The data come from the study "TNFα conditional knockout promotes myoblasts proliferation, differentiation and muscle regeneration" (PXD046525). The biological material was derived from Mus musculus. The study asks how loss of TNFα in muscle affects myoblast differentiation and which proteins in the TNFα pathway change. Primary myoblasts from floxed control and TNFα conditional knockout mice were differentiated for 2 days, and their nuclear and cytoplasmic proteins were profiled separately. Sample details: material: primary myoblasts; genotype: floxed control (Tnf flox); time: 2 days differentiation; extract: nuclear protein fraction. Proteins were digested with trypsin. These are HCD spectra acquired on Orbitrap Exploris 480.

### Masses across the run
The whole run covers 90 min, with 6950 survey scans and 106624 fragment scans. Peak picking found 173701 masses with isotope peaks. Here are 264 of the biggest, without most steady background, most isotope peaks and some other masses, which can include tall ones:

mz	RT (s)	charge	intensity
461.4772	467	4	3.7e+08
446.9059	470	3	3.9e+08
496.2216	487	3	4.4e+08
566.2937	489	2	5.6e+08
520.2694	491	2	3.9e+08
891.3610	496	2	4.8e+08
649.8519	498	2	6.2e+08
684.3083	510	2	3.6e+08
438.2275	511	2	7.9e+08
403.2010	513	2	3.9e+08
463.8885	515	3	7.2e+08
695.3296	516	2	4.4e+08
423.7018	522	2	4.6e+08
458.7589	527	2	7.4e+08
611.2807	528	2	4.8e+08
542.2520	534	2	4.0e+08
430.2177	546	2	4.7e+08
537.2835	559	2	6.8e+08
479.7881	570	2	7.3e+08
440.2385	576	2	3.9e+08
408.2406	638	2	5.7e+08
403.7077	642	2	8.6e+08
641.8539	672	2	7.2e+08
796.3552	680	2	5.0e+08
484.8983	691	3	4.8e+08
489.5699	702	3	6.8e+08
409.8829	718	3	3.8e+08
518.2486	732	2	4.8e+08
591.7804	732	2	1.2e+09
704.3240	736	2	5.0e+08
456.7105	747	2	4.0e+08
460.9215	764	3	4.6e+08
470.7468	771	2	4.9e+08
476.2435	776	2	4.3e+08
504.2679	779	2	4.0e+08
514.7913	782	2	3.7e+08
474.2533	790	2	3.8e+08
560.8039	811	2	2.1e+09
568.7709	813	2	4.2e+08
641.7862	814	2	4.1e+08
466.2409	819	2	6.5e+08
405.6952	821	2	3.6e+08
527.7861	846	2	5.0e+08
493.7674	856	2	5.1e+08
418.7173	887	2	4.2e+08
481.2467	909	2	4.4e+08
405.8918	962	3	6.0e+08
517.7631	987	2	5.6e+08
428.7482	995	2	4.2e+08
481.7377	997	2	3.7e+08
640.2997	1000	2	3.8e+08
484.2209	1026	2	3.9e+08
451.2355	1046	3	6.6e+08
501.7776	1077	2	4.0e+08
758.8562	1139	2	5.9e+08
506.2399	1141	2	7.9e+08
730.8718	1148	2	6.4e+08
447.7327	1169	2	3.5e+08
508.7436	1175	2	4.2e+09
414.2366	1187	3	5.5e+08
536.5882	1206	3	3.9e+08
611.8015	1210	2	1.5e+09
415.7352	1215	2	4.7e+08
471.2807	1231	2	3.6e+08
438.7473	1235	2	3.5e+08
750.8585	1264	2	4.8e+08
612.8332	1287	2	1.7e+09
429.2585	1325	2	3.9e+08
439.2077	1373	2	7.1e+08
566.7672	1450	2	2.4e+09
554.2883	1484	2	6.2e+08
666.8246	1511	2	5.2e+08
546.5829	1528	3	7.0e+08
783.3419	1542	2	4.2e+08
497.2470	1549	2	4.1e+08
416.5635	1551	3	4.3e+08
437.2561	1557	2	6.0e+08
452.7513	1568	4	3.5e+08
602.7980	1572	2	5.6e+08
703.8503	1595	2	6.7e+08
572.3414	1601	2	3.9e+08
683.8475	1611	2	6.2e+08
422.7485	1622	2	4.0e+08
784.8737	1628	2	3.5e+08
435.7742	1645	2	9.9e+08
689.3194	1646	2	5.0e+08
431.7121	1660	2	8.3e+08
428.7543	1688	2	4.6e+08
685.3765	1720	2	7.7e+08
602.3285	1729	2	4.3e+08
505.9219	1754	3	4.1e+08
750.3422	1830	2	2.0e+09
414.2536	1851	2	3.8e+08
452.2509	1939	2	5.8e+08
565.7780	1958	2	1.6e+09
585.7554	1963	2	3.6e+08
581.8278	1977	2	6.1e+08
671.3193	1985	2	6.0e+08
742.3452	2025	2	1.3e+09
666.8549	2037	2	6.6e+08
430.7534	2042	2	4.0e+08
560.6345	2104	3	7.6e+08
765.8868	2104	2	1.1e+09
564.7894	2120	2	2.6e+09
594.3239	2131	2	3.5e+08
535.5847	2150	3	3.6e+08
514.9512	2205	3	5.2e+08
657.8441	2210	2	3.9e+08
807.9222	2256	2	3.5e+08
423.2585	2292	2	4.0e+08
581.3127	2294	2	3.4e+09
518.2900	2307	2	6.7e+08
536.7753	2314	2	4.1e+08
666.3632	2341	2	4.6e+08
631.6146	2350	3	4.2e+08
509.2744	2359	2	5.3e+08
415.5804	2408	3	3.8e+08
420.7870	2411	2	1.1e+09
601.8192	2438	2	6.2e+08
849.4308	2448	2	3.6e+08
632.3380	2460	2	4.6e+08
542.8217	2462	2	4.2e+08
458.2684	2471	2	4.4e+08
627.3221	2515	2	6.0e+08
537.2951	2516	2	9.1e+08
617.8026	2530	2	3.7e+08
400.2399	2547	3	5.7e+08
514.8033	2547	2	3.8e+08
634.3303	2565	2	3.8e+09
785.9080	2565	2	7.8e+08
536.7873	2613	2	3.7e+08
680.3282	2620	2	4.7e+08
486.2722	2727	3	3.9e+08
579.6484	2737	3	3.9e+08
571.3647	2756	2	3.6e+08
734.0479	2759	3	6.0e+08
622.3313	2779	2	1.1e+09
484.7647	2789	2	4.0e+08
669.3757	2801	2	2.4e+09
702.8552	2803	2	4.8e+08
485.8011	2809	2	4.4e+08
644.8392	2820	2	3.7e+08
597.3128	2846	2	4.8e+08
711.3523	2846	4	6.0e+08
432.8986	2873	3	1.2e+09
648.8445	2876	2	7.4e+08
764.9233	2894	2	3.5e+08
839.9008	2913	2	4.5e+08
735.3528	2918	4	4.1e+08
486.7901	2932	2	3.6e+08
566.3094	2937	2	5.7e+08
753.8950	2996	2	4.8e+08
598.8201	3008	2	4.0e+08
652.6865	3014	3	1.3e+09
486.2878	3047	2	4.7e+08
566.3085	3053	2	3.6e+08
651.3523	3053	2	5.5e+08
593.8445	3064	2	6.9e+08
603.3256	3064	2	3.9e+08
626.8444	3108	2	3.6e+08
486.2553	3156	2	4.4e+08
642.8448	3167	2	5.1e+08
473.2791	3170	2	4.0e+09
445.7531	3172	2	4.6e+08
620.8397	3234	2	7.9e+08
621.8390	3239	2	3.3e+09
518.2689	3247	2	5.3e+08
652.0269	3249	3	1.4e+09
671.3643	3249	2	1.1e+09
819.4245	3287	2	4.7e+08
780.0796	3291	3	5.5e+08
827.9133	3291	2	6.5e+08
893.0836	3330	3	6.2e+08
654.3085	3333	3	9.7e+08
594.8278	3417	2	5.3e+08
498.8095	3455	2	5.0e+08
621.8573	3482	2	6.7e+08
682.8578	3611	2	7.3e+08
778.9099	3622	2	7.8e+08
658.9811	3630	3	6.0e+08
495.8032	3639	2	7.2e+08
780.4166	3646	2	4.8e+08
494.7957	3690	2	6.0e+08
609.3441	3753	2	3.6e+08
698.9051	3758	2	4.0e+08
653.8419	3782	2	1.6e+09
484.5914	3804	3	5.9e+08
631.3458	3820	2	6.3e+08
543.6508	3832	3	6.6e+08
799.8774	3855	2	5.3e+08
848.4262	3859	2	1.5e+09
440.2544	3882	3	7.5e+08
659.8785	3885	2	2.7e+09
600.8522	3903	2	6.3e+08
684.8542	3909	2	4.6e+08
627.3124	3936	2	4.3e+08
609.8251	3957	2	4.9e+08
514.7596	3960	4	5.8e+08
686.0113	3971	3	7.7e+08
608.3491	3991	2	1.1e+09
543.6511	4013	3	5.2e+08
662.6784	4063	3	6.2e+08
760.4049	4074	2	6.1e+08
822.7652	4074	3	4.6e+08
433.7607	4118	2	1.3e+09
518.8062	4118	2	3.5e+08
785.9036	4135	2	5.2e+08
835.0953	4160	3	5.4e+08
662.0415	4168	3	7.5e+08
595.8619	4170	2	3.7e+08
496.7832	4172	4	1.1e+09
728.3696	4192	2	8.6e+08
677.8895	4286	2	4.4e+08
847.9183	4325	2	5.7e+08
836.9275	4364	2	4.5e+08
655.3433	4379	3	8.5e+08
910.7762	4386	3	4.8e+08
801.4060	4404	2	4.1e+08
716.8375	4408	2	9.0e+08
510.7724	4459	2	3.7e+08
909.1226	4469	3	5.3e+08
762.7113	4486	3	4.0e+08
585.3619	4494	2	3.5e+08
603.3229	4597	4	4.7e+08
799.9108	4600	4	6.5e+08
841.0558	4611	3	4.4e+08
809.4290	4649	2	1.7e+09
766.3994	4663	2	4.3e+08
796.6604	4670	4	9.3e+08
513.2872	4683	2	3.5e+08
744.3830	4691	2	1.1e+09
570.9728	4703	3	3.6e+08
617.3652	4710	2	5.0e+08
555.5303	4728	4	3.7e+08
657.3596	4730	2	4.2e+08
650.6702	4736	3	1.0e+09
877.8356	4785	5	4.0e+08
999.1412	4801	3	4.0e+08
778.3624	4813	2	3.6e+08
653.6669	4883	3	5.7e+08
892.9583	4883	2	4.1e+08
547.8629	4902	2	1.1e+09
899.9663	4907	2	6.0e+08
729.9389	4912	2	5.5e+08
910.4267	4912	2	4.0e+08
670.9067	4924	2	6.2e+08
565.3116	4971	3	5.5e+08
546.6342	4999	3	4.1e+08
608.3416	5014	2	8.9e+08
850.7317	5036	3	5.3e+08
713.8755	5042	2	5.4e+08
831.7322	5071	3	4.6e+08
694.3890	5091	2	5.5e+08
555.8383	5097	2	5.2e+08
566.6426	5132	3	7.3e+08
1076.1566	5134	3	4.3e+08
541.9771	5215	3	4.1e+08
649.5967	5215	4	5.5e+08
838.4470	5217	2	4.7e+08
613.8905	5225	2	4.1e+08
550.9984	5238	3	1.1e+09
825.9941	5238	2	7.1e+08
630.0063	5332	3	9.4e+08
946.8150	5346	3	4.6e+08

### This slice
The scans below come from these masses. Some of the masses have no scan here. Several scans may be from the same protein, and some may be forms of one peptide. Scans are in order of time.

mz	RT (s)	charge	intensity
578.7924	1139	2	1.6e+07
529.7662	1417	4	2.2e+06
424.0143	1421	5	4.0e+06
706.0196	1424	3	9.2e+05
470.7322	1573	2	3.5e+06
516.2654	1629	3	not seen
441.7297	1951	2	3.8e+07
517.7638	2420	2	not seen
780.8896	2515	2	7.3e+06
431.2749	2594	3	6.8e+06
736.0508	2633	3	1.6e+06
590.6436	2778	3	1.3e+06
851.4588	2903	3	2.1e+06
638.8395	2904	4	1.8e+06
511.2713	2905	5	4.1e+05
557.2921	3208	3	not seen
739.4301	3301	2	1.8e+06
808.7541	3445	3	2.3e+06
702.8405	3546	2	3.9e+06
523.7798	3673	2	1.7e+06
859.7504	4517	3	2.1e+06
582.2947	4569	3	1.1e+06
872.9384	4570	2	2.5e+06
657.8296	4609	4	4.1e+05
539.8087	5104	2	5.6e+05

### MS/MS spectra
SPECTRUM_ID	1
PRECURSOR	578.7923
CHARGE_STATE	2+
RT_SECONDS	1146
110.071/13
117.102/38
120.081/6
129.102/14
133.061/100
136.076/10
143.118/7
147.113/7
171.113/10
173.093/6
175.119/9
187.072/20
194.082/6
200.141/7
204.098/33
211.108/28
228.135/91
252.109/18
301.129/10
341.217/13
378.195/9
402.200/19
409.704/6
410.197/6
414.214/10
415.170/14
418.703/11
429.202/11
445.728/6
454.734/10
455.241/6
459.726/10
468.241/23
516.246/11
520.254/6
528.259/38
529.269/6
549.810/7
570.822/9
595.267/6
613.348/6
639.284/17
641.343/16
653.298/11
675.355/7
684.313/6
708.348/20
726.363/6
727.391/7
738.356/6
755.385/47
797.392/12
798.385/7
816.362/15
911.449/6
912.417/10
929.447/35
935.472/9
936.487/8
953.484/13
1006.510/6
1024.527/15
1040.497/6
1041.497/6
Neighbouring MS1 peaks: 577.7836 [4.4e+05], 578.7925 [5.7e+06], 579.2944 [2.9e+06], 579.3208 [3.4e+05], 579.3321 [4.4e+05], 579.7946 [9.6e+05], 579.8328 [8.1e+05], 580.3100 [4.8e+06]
Ion assignments: 133.061 [y1], 228.135 [b2], 755.385 [b6], 528.259 [internal-IYHN], 929.447 [y8], 204.098 [y2], 211.108 [b2-NH3], 468.241 [b8-H2O++], 187.072 [y2-NH3], 402.200 [y4], 252.109 [internal-HN], 641.343 [b5], 1024.527 [b9], 816.362 [y7], 415.170 [internal-YHN], 110.071 [imm(H)], 953.484 [b8], 341.217 [b3], 653.298 [y6], 516.246 [y5], 414.214 [internal-IYH], 136.076 [imm(Y)], 301.129 [internal-YH], 912.417 [y8-NH3], 935.472 [b8-H2O], 378.195 [b6++], 200.141 [a2], 727.391 [a6], 613.348 [a5], 1006.510 [b9-H2O], 911.449 [y8-H2O], 738.356 [b6-NH3], 173.093 [internal-TA], 520.254 [y9-H2O++]
Ranked matches:
1. VQIYHNPTAN, high, 99%

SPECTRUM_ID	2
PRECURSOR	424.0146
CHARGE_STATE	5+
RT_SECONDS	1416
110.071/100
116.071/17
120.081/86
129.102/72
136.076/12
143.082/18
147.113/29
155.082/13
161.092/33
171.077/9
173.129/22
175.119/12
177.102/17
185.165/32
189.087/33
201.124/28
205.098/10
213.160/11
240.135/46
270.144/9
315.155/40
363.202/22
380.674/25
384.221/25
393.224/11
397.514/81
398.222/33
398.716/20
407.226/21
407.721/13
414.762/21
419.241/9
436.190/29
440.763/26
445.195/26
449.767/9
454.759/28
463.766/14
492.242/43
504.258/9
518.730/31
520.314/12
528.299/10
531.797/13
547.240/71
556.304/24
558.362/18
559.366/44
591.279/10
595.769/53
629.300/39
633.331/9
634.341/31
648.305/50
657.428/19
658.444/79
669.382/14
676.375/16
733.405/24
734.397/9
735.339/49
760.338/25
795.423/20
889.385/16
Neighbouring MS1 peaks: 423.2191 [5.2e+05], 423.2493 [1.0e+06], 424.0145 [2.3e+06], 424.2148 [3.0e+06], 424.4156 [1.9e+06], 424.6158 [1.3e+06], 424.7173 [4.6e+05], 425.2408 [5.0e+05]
Ion assignments: 110.071 [imm(H)], 120.081 [imm(F)], 397.514 [y10+++], 547.240 [y9++], 595.769 [y10++], 240.135 [b2-H2O], 492.242 [y4], 315.155 [y5++], 629.300 [y5], 161.092 [internal-TS-CO], 398.222 [b7-H2O++], 189.087 [internal-TS], 518.730 [y8++], 436.190 [y7-H2O++], 454.759 [b8-H2O++], 445.195 [y7++], 760.338 [y6], 380.674 [y6++], 363.202 [y3], 407.226 [b7++], 795.423 [b7-H2O], 177.102 [internal-GF-CO], 889.385 [y7], 676.375 [b6], 669.382 [internal-PAIHHI], 463.766 [b8++], 531.797 [b10-H2O++], 155.082 [internal-PG], 175.119 [y1], 205.098 [internal-GF], 419.241 [internal-PAIH], 171.077 [internal-TS-H2O]
Ranked matches:
1. EKPAIHHIPGFEMHETSR, high, 99%

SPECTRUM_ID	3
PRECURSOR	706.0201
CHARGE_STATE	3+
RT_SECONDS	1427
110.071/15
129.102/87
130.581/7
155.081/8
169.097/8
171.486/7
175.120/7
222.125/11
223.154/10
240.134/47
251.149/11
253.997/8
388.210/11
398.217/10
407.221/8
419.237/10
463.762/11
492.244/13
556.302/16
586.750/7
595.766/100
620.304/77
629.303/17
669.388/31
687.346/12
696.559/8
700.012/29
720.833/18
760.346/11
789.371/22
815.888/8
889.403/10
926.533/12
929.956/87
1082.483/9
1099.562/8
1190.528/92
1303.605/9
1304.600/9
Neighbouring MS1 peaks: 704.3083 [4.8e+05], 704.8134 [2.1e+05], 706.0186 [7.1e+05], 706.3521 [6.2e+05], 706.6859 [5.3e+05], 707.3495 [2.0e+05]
Same neutral mass as scan 2, at another charge and at about the same time. Shared peaks include that scan's b7++, b8++, y1, y4, y5, y6 and y10++.
Ion assignments: 595.766 [y10++], 1190.528 [y10], 929.956 [y16++], 620.304 [y16+++], 240.134 [b2-H2O], 669.388 [internal-PAIHHI], 700.012 [parent-H2O+++], 789.371 [y13++], 720.833 [y12++], 629.303 [y5], 556.302 [internal-PAIHH], 110.071 [imm(H)], 492.244 [y4], 926.533 [b8], 251.149 [internal-IH], 463.762 [b8++], 388.210 [internal-IHH], 760.346 [y6], 223.154 [internal-IH-CO], 398.217 [b7-H2O++], 1304.600 [y11 isotope], 1303.605 [y11], 407.221 [b7++], 155.081 [internal-PG], 169.097 [b3-H2O++], 175.120 [y1], 586.750 [y10-H2O++]
Ranked matches:
1. EKPAIHHIPGFEMHETSR, high, 99%

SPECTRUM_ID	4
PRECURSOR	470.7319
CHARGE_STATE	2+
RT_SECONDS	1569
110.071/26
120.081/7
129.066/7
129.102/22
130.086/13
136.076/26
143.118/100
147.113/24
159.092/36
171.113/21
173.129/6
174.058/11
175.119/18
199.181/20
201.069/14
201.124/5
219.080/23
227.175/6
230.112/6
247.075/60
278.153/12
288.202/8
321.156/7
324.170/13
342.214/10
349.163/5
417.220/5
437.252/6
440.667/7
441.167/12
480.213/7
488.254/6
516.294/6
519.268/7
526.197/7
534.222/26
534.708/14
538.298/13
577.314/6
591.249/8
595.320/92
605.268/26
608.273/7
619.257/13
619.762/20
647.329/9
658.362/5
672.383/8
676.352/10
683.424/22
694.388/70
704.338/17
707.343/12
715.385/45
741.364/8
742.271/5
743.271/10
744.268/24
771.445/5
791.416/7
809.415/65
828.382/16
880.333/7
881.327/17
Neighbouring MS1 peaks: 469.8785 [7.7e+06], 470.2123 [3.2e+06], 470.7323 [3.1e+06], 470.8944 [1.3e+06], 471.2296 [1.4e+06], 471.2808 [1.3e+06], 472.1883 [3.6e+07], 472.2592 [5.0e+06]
Ion assignments: 595.320 [y5], 694.388 [y6], 809.415 [y7], 247.075 [b2], 136.076 [imm(Y)], 219.080 [a2], 175.119 [y1], 538.298 [y4], 321.156 [y2-NH3], 577.314 [y5-H2O], 437.252 [y3]
Ranked matches:
1. MDVGTVYR, high, 99%
Probably co-isolated: RFDDAVVQSDMK, charge 3, m/z 470.89; its peaks: 147.113 [y1], 278.153 [y2], 480.213 [y4], 605.268 [b5], 608.273 [y5], 704.338 [b6], 707.343 [y6]

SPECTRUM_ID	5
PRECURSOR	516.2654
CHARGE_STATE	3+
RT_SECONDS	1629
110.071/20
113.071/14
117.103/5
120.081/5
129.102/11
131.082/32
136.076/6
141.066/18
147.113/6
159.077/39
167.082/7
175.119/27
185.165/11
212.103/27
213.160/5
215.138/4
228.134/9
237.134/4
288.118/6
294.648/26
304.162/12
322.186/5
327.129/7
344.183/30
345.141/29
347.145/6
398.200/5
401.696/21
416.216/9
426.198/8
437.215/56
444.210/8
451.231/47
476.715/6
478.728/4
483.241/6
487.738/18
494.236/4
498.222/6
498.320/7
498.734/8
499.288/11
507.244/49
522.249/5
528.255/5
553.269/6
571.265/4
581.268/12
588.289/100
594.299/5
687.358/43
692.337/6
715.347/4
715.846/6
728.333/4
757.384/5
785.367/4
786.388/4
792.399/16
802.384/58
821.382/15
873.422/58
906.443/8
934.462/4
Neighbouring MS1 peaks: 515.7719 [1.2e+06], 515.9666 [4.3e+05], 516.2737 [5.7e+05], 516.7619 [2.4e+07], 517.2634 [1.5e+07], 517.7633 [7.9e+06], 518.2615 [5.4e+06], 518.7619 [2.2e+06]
Against scan 1, the neutral mass is about 390.20 Da heavier. Shared peaks include that scan's b2. Moved by the same mass: scan 1's y2 to 594.299 (y5 here), y4 to 792.399 (y7 here), y5 to 906.443 (y8 here).
Ion assignments: 175.119 [y1], 110.071 [imm(H)], 792.399 [y7], 228.134 [b2], 906.443 [y8], 136.076 [imm(Y)], 715.846 [y12-NH3++], 483.241 [y12+++], 522.249 [y9++], 120.081 [imm(F)], 594.299 [y5], 322.186 [y2], 715.347 [y12-H2O++]
Ranked matches:
1. VQIYHNPTANSFR, fairly high, 90%

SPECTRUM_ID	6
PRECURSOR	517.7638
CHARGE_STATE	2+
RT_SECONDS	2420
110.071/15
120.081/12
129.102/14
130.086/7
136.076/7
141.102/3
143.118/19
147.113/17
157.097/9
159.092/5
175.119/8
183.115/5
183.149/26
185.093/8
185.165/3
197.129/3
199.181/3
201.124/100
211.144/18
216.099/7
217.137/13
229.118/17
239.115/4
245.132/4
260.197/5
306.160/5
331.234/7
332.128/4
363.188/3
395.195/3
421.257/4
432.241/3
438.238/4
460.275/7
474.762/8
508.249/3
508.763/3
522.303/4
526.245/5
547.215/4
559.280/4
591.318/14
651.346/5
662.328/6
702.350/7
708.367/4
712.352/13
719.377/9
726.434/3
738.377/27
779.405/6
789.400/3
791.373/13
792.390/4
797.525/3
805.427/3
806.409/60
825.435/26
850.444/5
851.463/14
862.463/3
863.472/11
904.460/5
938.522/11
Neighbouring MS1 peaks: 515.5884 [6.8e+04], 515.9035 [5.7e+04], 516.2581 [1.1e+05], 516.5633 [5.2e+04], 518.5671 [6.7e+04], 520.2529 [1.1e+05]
Ion assignments: 201.124 [a2], 806.409 [y7], 147.113 [y1], 229.118 [b2], 591.318 [y5], 129.102 [y1-H2O], 719.377 [y6], 130.086 [y1-NH3], 702.350 [y6-NH3], 331.234 [y3], 460.275 [y4], 260.197 [y2], 332.128 [internal-MEA], 395.195 [y7-NH3++], 508.763 [parent-H2O++]
Ranked matches:
1. DLSQMEALK, high, 99%

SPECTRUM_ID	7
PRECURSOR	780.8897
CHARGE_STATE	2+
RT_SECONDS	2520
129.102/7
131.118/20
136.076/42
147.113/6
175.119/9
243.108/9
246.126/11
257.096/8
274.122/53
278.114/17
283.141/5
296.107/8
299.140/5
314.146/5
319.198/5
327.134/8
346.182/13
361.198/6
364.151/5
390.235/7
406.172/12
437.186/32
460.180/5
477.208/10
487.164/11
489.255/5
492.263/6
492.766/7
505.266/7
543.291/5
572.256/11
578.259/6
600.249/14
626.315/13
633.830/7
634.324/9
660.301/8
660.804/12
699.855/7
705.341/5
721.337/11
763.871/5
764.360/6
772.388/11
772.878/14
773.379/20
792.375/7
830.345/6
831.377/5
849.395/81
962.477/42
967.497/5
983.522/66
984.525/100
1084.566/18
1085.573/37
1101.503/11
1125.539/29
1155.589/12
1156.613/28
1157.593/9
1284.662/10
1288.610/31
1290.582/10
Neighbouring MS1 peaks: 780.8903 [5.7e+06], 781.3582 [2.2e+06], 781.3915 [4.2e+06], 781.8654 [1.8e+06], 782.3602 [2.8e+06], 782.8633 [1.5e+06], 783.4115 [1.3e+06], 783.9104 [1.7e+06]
Ion assignments: 983.522 [y7], 136.076 [imm(Y)], 773.379 [y5], 1084.566 [y8], 278.114 [b2], 626.315 [y4], 406.172 [b3], 477.208 [b4], 175.119 [y1], 492.766 [y7++ isotope], 492.263 [y7++], 361.198 [y2], 578.259 [b5], 489.255 [y3], 314.146 [internal-NQA], 460.180 [b4-NH3]
Ranked matches:
1. YNQATPIFHQWR, high, 99%
Probably co-isolated: LC[+57.0215]YYIGATDDAATK, charge 2, m/z 781.36; its peaks: 147.113 [y1], 274.122 [b2], 319.198 [y3], 390.235 [y4], 437.186 [b3], 600.249 [b4], 721.337 [y7], 792.375 [y8], 849.395 [y9], 962.477 [y10], 1125.539 [y11], 1288.610 [y12]

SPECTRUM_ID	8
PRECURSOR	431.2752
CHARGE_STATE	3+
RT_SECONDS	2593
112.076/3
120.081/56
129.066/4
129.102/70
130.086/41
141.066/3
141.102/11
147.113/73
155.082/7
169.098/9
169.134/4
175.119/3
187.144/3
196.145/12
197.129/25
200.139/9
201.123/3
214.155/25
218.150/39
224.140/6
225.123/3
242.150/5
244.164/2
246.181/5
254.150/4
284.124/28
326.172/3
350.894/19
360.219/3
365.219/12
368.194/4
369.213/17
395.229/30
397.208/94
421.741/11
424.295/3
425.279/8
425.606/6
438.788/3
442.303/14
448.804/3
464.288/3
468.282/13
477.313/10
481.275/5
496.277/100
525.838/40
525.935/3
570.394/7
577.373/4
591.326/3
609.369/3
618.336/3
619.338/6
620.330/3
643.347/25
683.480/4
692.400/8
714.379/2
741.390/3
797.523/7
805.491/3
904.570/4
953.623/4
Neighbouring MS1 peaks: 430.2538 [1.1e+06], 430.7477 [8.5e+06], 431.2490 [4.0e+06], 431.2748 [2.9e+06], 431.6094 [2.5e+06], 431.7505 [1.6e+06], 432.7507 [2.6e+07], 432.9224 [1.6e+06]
Ion assignments: 147.113 [y1], 129.102 [y1-H2O], 130.086 [y1-NH3], 525.838 [y10++], 214.155 [a2], 350.894 [y10+++], 442.303 [y4], 477.313 [y9++], 425.279 [parent-H2O+++], 570.394 [y5], 797.523 [y7], 224.140 [b2-H2O], 425.606 [parent-NH3+++], 481.275 [internal-PGVNI], 246.181 [y2], 242.150 [b2], 368.194 [internal-PGVN], 953.623 [y9], 254.150 [internal-PGV], 683.480 [y6], 225.123 [b2-NH3], 591.326 [b6-H2O], 424.295 [y4-H2O], 609.369 [internal-PGVNIK], 448.804 [y8++]
Ranked matches:
1. QLPGVNIKPVVK, high, 99%

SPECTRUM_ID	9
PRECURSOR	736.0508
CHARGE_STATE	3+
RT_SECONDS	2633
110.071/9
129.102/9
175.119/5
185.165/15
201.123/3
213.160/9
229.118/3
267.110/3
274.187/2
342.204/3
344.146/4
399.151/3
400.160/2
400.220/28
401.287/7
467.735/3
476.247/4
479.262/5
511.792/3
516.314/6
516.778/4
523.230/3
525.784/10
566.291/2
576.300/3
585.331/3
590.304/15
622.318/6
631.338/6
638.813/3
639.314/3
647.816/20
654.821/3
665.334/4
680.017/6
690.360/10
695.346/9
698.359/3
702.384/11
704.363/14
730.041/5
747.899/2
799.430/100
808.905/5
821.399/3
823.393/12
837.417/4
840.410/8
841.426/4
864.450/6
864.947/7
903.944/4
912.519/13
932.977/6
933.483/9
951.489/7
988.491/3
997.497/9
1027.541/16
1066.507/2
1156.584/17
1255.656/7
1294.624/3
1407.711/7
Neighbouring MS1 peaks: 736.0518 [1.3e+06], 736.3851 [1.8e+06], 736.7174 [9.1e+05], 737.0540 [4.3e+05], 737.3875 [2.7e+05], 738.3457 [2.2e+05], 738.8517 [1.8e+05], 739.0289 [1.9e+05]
Ion assignments: 799.430 [y7], 400.220 [y7++], 647.816 [b11++], 1156.584 [y10], 1027.541 [y9], 185.165 [a2], 590.304 [b10++], 704.363 [b12++], 912.519 [y8], 823.393 [b7], 702.384 [y6], 525.784 [b9++], 110.071 [imm(H)], 695.346 [b6], 997.497 [y17++], 213.160 [b2], 933.483 [b8-H2O], 1407.711 [b12], 864.947 [y15++ isotope], 401.287 [y3], 951.489 [b8], 1255.656 [y11], 622.318 [y16+++], 516.314 [y4], 631.338 [y5], 932.977 [y16++], 864.450 [y15++], 730.041 [parent-H2O+++], 479.262 [b4], 175.119 [y1], 665.334 [y17+++], 516.778 [b9-H2O++], 344.146 [internal-VED], 476.247 [b8++], 837.417 [b15-NH3++], 698.359 [y18+++], 229.118 [internal-VE], 639.314 [b11-NH3++], 267.110 [internal-EH], 201.123 [internal-VE-CO], 988.491 [y17-H2O++], 1294.624 [b11], 638.813 [b11-H2O++], 342.204 [b3], 467.735 [b8-NH3++], 399.151 [internal-PADD], 747.899 [y13-NH3++], 566.291 [b5]
Ranked matches:
1. LVEHSEQKVEDLPADDILR, high, 99%

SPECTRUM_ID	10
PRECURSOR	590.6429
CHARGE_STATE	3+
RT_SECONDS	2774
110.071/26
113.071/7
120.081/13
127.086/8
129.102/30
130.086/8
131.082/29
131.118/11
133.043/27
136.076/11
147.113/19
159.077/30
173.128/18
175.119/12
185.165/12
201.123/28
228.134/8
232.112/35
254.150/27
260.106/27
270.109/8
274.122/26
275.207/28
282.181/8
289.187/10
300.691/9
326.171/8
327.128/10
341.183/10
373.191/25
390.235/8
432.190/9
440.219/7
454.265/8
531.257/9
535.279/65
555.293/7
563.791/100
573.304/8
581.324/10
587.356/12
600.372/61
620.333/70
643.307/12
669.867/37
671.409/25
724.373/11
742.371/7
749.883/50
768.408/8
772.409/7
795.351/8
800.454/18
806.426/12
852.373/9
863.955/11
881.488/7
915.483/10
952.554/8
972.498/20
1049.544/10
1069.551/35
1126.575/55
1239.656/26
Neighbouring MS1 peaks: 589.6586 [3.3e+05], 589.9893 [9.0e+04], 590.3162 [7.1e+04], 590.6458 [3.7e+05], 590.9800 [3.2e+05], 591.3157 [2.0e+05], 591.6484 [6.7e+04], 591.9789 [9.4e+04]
Ion assignments: 563.791 [y11++], 620.333 [y12++], 535.279 [y10++], 600.372 [y5], 1126.575 [y11], 749.883 [y14++], 669.867 [y13++], 1069.551 [y10], 232.112 [internal-C[+57.0215]V-CO], 129.102 [y1-H2O], 159.077 [b2], 131.082 [a2], 201.123 [internal-SL], 275.207 [y2], 133.043 [imm(C(cam))], 254.150 [b3-H2O], 260.106 [internal-C[+57.0215]V], 274.122 [internal-LC[+57.0215]], 1239.656 [y12], 373.191 [internal-LC[+57.0215]V], 671.409 [y6], 972.498 [y9], 147.113 [y1], 173.128 [internal-SL-CO], 800.454 [y7], 806.426 [y15++], 915.483 [y8], 327.128 [internal-GPGD], 432.190 [b4], 300.691 [y5++], 531.257 [b5], 326.171 [internal-PLD], 282.181 [internal-APL], 270.109 [internal-PGD], 130.086 [y1-NH3], 390.235 [y3], 454.265 [internal-PLDK]
Ranked matches:
1. ASLC[+57.0215]VLGPGDEAPLDKK, high, 99%

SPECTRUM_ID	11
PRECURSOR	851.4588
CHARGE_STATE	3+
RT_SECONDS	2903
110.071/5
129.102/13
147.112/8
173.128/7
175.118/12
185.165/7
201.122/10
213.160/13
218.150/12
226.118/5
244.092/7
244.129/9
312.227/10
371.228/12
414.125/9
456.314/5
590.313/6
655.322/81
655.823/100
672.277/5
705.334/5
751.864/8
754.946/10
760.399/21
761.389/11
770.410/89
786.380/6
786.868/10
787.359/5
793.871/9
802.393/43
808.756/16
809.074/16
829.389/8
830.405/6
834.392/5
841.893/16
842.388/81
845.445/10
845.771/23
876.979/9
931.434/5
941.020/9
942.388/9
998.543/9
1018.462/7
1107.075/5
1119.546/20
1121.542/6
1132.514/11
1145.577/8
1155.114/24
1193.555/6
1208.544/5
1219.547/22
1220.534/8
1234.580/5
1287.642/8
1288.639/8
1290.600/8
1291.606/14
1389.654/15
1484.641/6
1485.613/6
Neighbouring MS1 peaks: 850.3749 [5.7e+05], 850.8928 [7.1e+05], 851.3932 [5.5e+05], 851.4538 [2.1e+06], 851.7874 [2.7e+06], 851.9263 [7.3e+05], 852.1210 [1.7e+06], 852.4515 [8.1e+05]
Ion assignments: 770.410 [y21+++], 1155.114 [y21++], 845.771 [parent-NH3+++], 175.118 [y1], 845.445 [parent-H2O+++], 754.946 [y14++], 244.129 [b2], 941.020 [y17++], 998.543 [y18++], 876.979 [y16++], 226.118 [b2-H2O], 672.277 [b6]
Ranked matches:
1. KDPSEDKEDIEGNLLRPTGVALR, fairly high, 90%

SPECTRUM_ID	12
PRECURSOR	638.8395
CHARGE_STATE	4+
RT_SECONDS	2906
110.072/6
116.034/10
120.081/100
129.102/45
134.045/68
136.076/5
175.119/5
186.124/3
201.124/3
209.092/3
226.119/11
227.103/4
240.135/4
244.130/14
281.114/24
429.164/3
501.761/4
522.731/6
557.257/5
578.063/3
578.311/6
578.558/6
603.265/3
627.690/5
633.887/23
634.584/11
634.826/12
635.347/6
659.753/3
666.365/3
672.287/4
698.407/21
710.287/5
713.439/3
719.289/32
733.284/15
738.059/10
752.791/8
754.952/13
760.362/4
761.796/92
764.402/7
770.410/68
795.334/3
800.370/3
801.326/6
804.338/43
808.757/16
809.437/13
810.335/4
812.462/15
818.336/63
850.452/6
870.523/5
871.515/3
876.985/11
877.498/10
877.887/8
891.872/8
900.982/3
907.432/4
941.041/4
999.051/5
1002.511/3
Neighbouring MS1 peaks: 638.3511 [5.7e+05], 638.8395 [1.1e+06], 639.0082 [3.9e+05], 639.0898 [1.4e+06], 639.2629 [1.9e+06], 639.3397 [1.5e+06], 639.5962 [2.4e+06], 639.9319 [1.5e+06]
Same neutral mass as scan 11, in a different charge state and at about the same time. The peaks in common include that scan's b2, b6, y1, y14++, y16++, y17++ and y21+++.
Ion assignments: 770.410 [y21+++], 633.887 [y12++], 698.407 [y13++], 808.757 [y22+++], 812.462 [y15++], 244.130 [b2], 754.952 [y14++], 226.119 [b2-H2O], 876.985 [y16++], 634.584 [parent-NH3++++], 738.059 [y20+++], 522.731 [b9++], 578.311 [y21++++ isotope], 578.558 [y21++++ 2nd isotope], 175.119 [y1], 627.690 [y17+++], 557.257 [b5], 227.103 [b2-NH3], 672.287 [b6], 941.041 [y17++], 800.370 [b7], 713.439 [y7], 429.164 [internal-DPSE], 578.063 [y21++++]
Ranked matches:
1. KDPSEDKEDIEGNLLRPTGVALR, high, 99%

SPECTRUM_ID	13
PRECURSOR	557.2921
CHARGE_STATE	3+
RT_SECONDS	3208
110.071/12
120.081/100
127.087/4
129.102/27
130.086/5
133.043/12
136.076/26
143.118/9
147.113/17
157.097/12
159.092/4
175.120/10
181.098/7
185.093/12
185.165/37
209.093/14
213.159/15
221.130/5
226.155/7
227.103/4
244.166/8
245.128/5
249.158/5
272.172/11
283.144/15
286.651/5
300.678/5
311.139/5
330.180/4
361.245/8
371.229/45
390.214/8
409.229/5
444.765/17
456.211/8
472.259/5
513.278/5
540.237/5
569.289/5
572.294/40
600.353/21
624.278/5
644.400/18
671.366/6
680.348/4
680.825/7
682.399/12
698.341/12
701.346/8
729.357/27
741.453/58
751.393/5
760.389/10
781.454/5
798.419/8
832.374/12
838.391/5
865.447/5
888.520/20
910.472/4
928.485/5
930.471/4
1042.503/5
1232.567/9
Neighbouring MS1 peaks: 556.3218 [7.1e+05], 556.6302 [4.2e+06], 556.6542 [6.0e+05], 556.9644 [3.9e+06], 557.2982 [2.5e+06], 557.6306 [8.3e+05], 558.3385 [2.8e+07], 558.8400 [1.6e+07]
Ion assignments: 185.165 [a2], 729.357 [y12++], 129.102 [y1-H2O], 600.353 [y5], 147.113 [y1], 213.159 [b2], 133.043 [imm(C(cam))], 760.389 [y6], 1232.567 [y10], 390.214 [y3], 456.211 [internal-PKDD], 680.825 [y11++], 781.454 [b7], 300.678 [y5++], 130.086 [y1-NH3], 159.092 [imm(W)], 910.472 [b8]
Ranked matches:
1. VLPKDDIEC[+57.0215]PLGWK, high, 99%

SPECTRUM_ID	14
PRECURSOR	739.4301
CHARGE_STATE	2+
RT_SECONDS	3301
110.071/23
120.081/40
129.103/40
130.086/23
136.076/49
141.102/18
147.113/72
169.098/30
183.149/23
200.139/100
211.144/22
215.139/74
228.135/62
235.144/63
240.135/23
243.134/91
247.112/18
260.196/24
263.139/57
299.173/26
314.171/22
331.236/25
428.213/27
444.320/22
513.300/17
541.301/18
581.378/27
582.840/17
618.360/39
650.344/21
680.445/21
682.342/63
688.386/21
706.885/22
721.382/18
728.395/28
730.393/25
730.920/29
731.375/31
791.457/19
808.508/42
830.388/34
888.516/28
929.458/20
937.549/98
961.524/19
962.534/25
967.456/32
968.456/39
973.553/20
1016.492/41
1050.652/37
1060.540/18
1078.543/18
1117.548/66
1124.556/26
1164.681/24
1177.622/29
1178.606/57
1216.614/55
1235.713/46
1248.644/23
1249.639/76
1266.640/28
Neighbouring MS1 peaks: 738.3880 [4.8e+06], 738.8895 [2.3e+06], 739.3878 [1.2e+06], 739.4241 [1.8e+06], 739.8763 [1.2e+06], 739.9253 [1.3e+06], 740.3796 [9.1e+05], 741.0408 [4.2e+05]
Ion assignments: 937.549 [y8], 243.134 [b2], 215.139 [a2], 147.113 [y1], 1235.713 [y11], 808.508 [y7], 129.103 [y1-H2O], 618.360 [y11++], 730.920 [parent-NH3++], 581.378 [y5], 428.213 [b4], 299.173 [internal-ANL], 331.236 [y3], 1164.681 [y10], 260.196 [y2], 130.086 [y1-NH3], 110.071 [imm(H)], 444.320 [y4], 314.171 [b3], 680.445 [y6], 541.301 [b5], 513.300 [a5], 582.840 [y10++]
Ranked matches:
1. LEANLEQVHLALK, fairly high, 90%

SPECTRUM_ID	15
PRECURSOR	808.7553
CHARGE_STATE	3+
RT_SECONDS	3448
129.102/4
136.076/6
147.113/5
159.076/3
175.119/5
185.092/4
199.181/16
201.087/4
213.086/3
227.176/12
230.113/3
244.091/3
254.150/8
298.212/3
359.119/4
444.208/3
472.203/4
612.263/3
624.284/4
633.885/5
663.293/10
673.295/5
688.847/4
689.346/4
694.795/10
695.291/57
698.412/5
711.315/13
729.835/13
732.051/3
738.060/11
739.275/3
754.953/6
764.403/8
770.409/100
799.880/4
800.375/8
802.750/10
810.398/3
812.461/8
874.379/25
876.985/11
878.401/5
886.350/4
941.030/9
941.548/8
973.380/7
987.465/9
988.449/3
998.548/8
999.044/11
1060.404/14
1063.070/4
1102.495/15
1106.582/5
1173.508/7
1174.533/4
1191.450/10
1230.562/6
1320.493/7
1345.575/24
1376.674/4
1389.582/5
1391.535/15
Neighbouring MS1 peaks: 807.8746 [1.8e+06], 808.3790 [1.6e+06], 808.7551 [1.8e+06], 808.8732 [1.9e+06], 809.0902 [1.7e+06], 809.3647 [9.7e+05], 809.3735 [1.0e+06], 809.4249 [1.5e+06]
Against scan 12, the neutral mass is about 128.08 Da lighter. The peaks in common include scan 12's y12++, y13++, y14++, y15++, y16++, y17++, y20+++ and y21+++.
Ion assignments: 770.409 [y21+++], 876.985 [y16++], 999.044 [y18++ isotope], 738.060 [y20+++], 802.750 [parent-H2O+++], 941.030 [y17++], 812.461 [y15++], 998.548 [y18++], 754.953 [y14++], 1106.582 [y20++], 175.119 [y1], 698.412 [y13++], 633.885 [y12++], 1063.070 [y19++], 185.092 [a2], 213.086 [b2]
Ranked matches:
1. DPSEDKEDIEGNLLRPTGVALR, fairly high, 90%

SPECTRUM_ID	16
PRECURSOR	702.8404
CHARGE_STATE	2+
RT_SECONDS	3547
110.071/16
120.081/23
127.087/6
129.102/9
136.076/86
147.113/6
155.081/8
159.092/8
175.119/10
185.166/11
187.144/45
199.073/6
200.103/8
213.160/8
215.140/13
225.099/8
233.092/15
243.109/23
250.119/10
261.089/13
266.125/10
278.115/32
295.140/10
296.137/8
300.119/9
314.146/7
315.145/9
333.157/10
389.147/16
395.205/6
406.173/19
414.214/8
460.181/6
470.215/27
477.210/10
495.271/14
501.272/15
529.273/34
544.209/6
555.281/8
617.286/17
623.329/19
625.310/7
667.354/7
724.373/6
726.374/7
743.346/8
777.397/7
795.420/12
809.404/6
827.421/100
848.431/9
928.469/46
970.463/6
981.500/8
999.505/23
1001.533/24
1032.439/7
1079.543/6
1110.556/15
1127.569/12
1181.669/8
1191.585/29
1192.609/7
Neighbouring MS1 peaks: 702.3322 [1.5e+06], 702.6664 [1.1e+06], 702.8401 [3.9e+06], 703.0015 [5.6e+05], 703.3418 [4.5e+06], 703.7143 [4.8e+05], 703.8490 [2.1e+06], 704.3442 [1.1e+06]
Against scan 7, the neutral mass is about 156.10 Da lighter. Recurring here: that scan's b2, b3 and b4. Shifted by that mass, divided by the ion's charge: that scan's y3 to 333.157 (y2 here), y4 to 470.215 (y3 here), y5 to 617.286 (y4 here), y7 to 827.421 (y6 here), y7++ to 414.214 (y6++ here).
Ion assignments: 827.421 [y6], 136.076 [imm(Y)], 928.469 [y7], 278.115 [b2], 470.215 [y3], 999.505 [y8], 120.081 [imm(F)], 243.109 [internal-NQ], 623.329 [internal-PIFHQ], 406.173 [b3], 617.286 [y4], 389.147 [b3-NH3], 110.071 [imm(H)], 495.271 [internal-PIFH], 261.089 [b2-NH3], 1127.569 [y9], 266.125 [internal-HQ], 333.157 [y2], 250.119 [a2], 477.210 [b4], 315.145 [y2-H2O], 981.500 [y8-H2O], 159.092 [imm(W)], 555.281 [y9-H2O++], 200.103 [internal-QA], 414.214 [y6++], 314.146 [internal-NQA], 460.181 [b4-NH3]
Ranked matches:
1. YNQATPIFHQW, high, 99%

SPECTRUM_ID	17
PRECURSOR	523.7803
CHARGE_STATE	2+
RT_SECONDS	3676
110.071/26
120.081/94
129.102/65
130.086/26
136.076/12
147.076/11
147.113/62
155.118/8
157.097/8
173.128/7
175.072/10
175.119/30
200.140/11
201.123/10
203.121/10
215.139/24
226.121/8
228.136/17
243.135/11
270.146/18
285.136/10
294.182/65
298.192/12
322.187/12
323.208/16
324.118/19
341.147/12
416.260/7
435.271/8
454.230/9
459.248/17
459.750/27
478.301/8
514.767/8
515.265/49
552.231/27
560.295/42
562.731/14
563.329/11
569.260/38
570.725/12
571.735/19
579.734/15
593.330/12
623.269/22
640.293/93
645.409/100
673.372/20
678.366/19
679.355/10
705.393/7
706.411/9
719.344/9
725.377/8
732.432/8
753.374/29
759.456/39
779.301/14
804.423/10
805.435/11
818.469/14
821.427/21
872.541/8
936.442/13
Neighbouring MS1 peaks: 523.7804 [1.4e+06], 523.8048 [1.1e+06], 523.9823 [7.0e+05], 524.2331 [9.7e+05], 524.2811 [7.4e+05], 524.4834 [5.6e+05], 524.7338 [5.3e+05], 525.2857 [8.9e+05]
Ion assignments: 120.081 [imm(F)], 640.293 [b7], 129.102 [y1-H2O], 294.182 [y2], 147.113 [y1], 515.265 [parent-NH3++], 753.374 [b8], 459.750 [y8++], 130.086 [y1-NH3], 623.269 [b7-NH3], 821.427 [y7], 324.118 [b4-NH3], 341.147 [b4], 804.423 [y7-NH3], 706.411 [y6], 514.767 [parent-H2O++], 226.121 [b3]
Ranked matches:
1. GAPN[+0.9840]ADLIFK, high, 99%

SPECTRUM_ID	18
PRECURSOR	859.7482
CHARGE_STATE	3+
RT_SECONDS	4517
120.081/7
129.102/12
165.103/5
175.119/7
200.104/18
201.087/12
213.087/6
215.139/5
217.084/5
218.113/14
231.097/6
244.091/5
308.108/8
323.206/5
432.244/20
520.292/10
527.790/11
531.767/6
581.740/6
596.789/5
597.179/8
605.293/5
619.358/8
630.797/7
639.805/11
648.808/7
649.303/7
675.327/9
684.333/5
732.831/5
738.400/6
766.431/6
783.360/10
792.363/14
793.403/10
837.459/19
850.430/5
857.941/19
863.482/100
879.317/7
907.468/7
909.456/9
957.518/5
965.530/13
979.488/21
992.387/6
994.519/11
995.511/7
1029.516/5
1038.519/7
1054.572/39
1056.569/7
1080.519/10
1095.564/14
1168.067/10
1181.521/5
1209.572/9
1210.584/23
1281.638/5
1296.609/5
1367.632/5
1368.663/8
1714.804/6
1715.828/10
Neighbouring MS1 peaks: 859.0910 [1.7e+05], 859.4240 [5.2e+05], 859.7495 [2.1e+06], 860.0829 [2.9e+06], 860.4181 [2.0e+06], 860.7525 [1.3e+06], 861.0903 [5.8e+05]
Ion assignments: 863.482 [y7], 1210.584 [y10], 979.488 [b11], 432.244 [y7++], 792.363 [b17++], 1095.564 [y9], 639.805 [b14-H2O++], 994.519 [y8], 783.360 [b17-H2O++], 520.292 [y4], 1080.519 [b12], 1209.572 [b13], 675.327 [b15-H2O++], 1368.663 [y12], 619.358 [y5], 648.808 [b14++], 175.119 [y1], 120.081 [imm(F)], 531.767 [b12-H2O++], 766.431 [y6], 213.087 [internal-ET-H2O], 231.097 [internal-ET], 217.084 [internal-ES], 1367.632 [b15], 1281.638 [y11], 1296.609 [b14], 215.139 [internal-LT], 684.333 [b15++], 244.091 [internal-GGE], 850.430 [b10], 596.789 [b13-NH3++], 732.831 [b16-H2O++], 605.293 [b13++]
Ranked matches:
1. KGPPLGGGEGETESADTMPFVMLTR, high, 99%

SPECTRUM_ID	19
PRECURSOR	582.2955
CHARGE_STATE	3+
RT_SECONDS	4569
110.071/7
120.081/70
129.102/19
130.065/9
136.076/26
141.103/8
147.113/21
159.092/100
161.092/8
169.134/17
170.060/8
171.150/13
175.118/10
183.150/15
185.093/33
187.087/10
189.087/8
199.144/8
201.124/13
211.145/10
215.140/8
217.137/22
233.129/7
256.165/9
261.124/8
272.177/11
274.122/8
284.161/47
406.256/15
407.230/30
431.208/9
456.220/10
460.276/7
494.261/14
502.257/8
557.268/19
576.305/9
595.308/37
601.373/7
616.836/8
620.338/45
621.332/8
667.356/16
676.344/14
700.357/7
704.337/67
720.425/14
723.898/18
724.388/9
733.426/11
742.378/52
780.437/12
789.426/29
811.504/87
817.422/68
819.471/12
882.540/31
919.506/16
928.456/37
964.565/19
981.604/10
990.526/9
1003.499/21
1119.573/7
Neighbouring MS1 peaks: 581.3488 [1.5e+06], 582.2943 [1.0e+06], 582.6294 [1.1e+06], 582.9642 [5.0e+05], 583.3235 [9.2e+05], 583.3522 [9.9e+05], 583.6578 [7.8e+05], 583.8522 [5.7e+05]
Ion assignments: 159.092 [imm(W)], 120.081 [imm(F)], 817.422 [b7], 704.337 [b6], 742.378 [y6], 928.456 [y7], 595.308 [y5], 185.093 [internal-SP], 407.230 [y3], 789.426 [a7], 136.076 [imm(Y)], 1003.499 [b8], 147.113 [y1], 557.268 [b5], 129.102 [y1-H2O], 676.344 [a6], 494.261 [y4], 456.220 [y7-NH3++], 502.257 [b8++], 261.124 [internal-PY], 189.087 [internal-TS], 161.092 [internal-TS-CO], 233.129 [internal-PY-CO]
Ranked matches:
1. RPDTSFLWFTSPYK, high, 99%
Probably co-isolated: LMWIPVYGGK, charge 2, m/z 582.32; its peaks: 431.208 [b3], 620.338 [y6], 733.426 [y7], 919.506 [y8]

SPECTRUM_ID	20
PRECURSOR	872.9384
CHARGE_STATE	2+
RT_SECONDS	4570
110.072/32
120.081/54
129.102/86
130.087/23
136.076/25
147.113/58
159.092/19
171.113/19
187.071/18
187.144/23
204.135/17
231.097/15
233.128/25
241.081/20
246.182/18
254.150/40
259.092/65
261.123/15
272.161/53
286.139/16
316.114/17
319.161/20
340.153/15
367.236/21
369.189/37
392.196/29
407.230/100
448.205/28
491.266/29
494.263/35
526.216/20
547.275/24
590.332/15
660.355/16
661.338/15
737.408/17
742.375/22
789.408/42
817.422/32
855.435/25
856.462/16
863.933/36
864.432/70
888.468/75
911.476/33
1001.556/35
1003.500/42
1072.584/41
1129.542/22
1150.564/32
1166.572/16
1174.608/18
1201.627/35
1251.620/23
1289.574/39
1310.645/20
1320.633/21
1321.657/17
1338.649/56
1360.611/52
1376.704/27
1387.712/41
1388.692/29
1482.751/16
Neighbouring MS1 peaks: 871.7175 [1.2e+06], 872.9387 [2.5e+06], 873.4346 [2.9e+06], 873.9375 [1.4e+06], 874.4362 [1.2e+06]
The same neutral mass as scan 19, in a different charge state and at about the same time. Shared peaks include scan 19's b7, b8, y1, y3, y4 and y6.
Ion assignments: 407.230 [y3], 129.102 [y1-H2O], 864.432 [parent-NH3++], 147.113 [y1], 1338.649 [b11], 120.081 [imm(F)], 1003.500 [b8], 369.189 [b3], 863.933 [parent-H2O++], 494.263 [y4], 1150.564 [b9], 817.422 [b7], 1376.704 [y11], 136.076 [imm(Y)], 130.087 [y1-NH3], 1251.620 [b10], 742.375 [y6], 1320.633 [b11-H2O], 159.092 [imm(W)], 286.139 [internal-TSP]
Ranked matches:
1. RPDTSFLWFTSPYK, high, 99%

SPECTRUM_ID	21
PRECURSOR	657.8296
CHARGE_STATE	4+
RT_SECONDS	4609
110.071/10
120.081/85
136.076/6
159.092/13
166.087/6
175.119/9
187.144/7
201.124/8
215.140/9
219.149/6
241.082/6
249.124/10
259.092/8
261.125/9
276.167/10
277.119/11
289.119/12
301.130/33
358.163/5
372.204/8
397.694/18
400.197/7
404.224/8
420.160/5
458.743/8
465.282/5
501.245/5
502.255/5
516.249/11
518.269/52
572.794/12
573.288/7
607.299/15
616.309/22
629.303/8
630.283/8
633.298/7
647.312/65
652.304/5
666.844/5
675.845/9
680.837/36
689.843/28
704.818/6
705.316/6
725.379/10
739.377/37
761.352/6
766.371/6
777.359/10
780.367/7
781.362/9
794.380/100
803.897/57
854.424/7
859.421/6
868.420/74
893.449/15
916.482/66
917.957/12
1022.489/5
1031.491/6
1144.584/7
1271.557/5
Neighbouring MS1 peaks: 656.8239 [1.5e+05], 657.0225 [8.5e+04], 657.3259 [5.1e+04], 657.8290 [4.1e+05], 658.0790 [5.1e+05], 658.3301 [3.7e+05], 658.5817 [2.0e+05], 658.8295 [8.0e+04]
Ion assignments: 794.380 [y6], 120.081 [imm(F)], 868.420 [b16++], 647.312 [y5], 803.897 [b15++], 518.269 [y4], 739.377 [b14++], 680.837 [b13-H2O++], 689.843 [b13++], 616.309 [b12++], 397.694 [y6++], 893.449 [y7], 607.299 [b12-H2O++], 917.957 [b17++], 572.794 [b11++], 516.249 [b10++], 277.119 [internal-FE], 249.124 [internal-FE-CO], 276.167 [y2], 777.359 [y6-NH3], 110.071 [imm(H)], 215.140 [b2], 175.119 [y1], 629.303 [y5-H2O], 630.283 [y5-NH3], 404.224 [y3], 259.092 [internal-EE], 201.124 [internal-LS], 1144.584 [b11], 187.144 [a2], 859.421 [b16-H2O++], 766.371 [b7], 241.082 [internal-EE-H2O], 1031.491 [b10], 1022.489 [y8], 465.282 [b4], 501.245 [y4-NH3], 358.163 [internal-VEE]
Ranked matches:
1. TLLHDADAGHLSFVEEVFENQTR, fairly high, 90%

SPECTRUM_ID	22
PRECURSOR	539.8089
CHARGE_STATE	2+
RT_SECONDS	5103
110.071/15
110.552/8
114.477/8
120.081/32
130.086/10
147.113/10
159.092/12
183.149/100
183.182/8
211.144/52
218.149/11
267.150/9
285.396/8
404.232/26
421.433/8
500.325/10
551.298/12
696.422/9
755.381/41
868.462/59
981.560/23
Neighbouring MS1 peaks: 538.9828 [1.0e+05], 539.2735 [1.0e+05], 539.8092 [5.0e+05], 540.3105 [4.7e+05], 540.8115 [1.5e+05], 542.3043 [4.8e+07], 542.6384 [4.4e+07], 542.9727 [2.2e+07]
Ion assignments: 183.149 [a2], 868.462 [y7], 211.144 [b2], 755.381 [y6], 120.081 [imm(F)], 404.232 [y3], 981.560 [y8], 159.092 [imm(W)], 551.298 [y4], 218.149 [y2], 130.086 [y1-NH3], 147.113 [y1]
Ranked matches:
1. PLIGFFWAK, high, 99%

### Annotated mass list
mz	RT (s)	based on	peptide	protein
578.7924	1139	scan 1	VQIYHNPTAN	Vasp
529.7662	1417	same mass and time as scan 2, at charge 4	EKPAIHHIPGFEMHETSR	Dysf
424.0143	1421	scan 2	EKPAIHHIPGFEMHETSR	Dysf
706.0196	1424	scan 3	EKPAIHHIPGFEMHETSR	Dysf
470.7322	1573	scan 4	MDVGTVYR	Dysf
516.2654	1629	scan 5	VQIYHNPTANSFR	Vasp
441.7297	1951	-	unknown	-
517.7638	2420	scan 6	DLSQMEALK	Dysf
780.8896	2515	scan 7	YNQATPIFHQWR	Vasp
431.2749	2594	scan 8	QLPGVNIKPVVK	Dysf
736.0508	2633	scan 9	LVEHSEQKVEDLPADDILR	Dysf
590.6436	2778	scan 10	ASLC[+57.0215]VLGPGDEAPLDKK	Dysf
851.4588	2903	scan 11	KDPSEDKEDIEGNLLRPTGVALR	Dysf
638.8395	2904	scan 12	KDPSEDKEDIEGNLLRPTGVALR	Dysf
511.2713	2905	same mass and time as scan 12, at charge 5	KDPSEDKEDIEGNLLRPTGVALR	Dysf
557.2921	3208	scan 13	VLPKDDIEC[+57.0215]PLGWK	Dysf
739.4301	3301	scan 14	LEANLEQVHLALK	Dysf
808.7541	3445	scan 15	DPSEDKEDIEGNLLRPTGVALR	Dysf
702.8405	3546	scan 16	YNQATPIFHQW	Vasp
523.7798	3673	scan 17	GAPN[+0.9840]ADLIFK	Upf2
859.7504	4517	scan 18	KGPPLGGGEGETESADTMPFVMLTR	Upf2
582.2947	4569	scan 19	RPDTSFLWFTSPYK	Dysf
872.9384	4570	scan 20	RPDTSFLWFTSPYK	Dysf
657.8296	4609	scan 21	TLLHDADAGHLSFVEEVFENQTR	Dysf
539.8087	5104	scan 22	PLIGFFWAK	Sqle

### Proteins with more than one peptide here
- Scans 1, 5, 7 and 16: 4 peptides of Vasodilator-stimulated phosphoprotein (Vasp, P70460). These scans cover residues 36-48 and 72-83 of its 375 residues.
- Scans 2, 3, 4, 6, 8, 9, 10, 11, 12, 13, 14, 15, 19, 20 and 21: 12 peptides of Dysferlin (Dysf, Q9ESD7). These scans cover residues 233-244, 305-312, 341-379, 566-584, 695-707, 947-969, 990-1003, 1059-1067, 1290-1307 and 2030-2043 of its 2090 residues.
- Scans 17 and 18: 2 peptides of Regulator of nonsense transcripts 2 (Upf2, A2AT37). These scans cover residues 1149-1173 and 1254-1263 of its 1269 residues.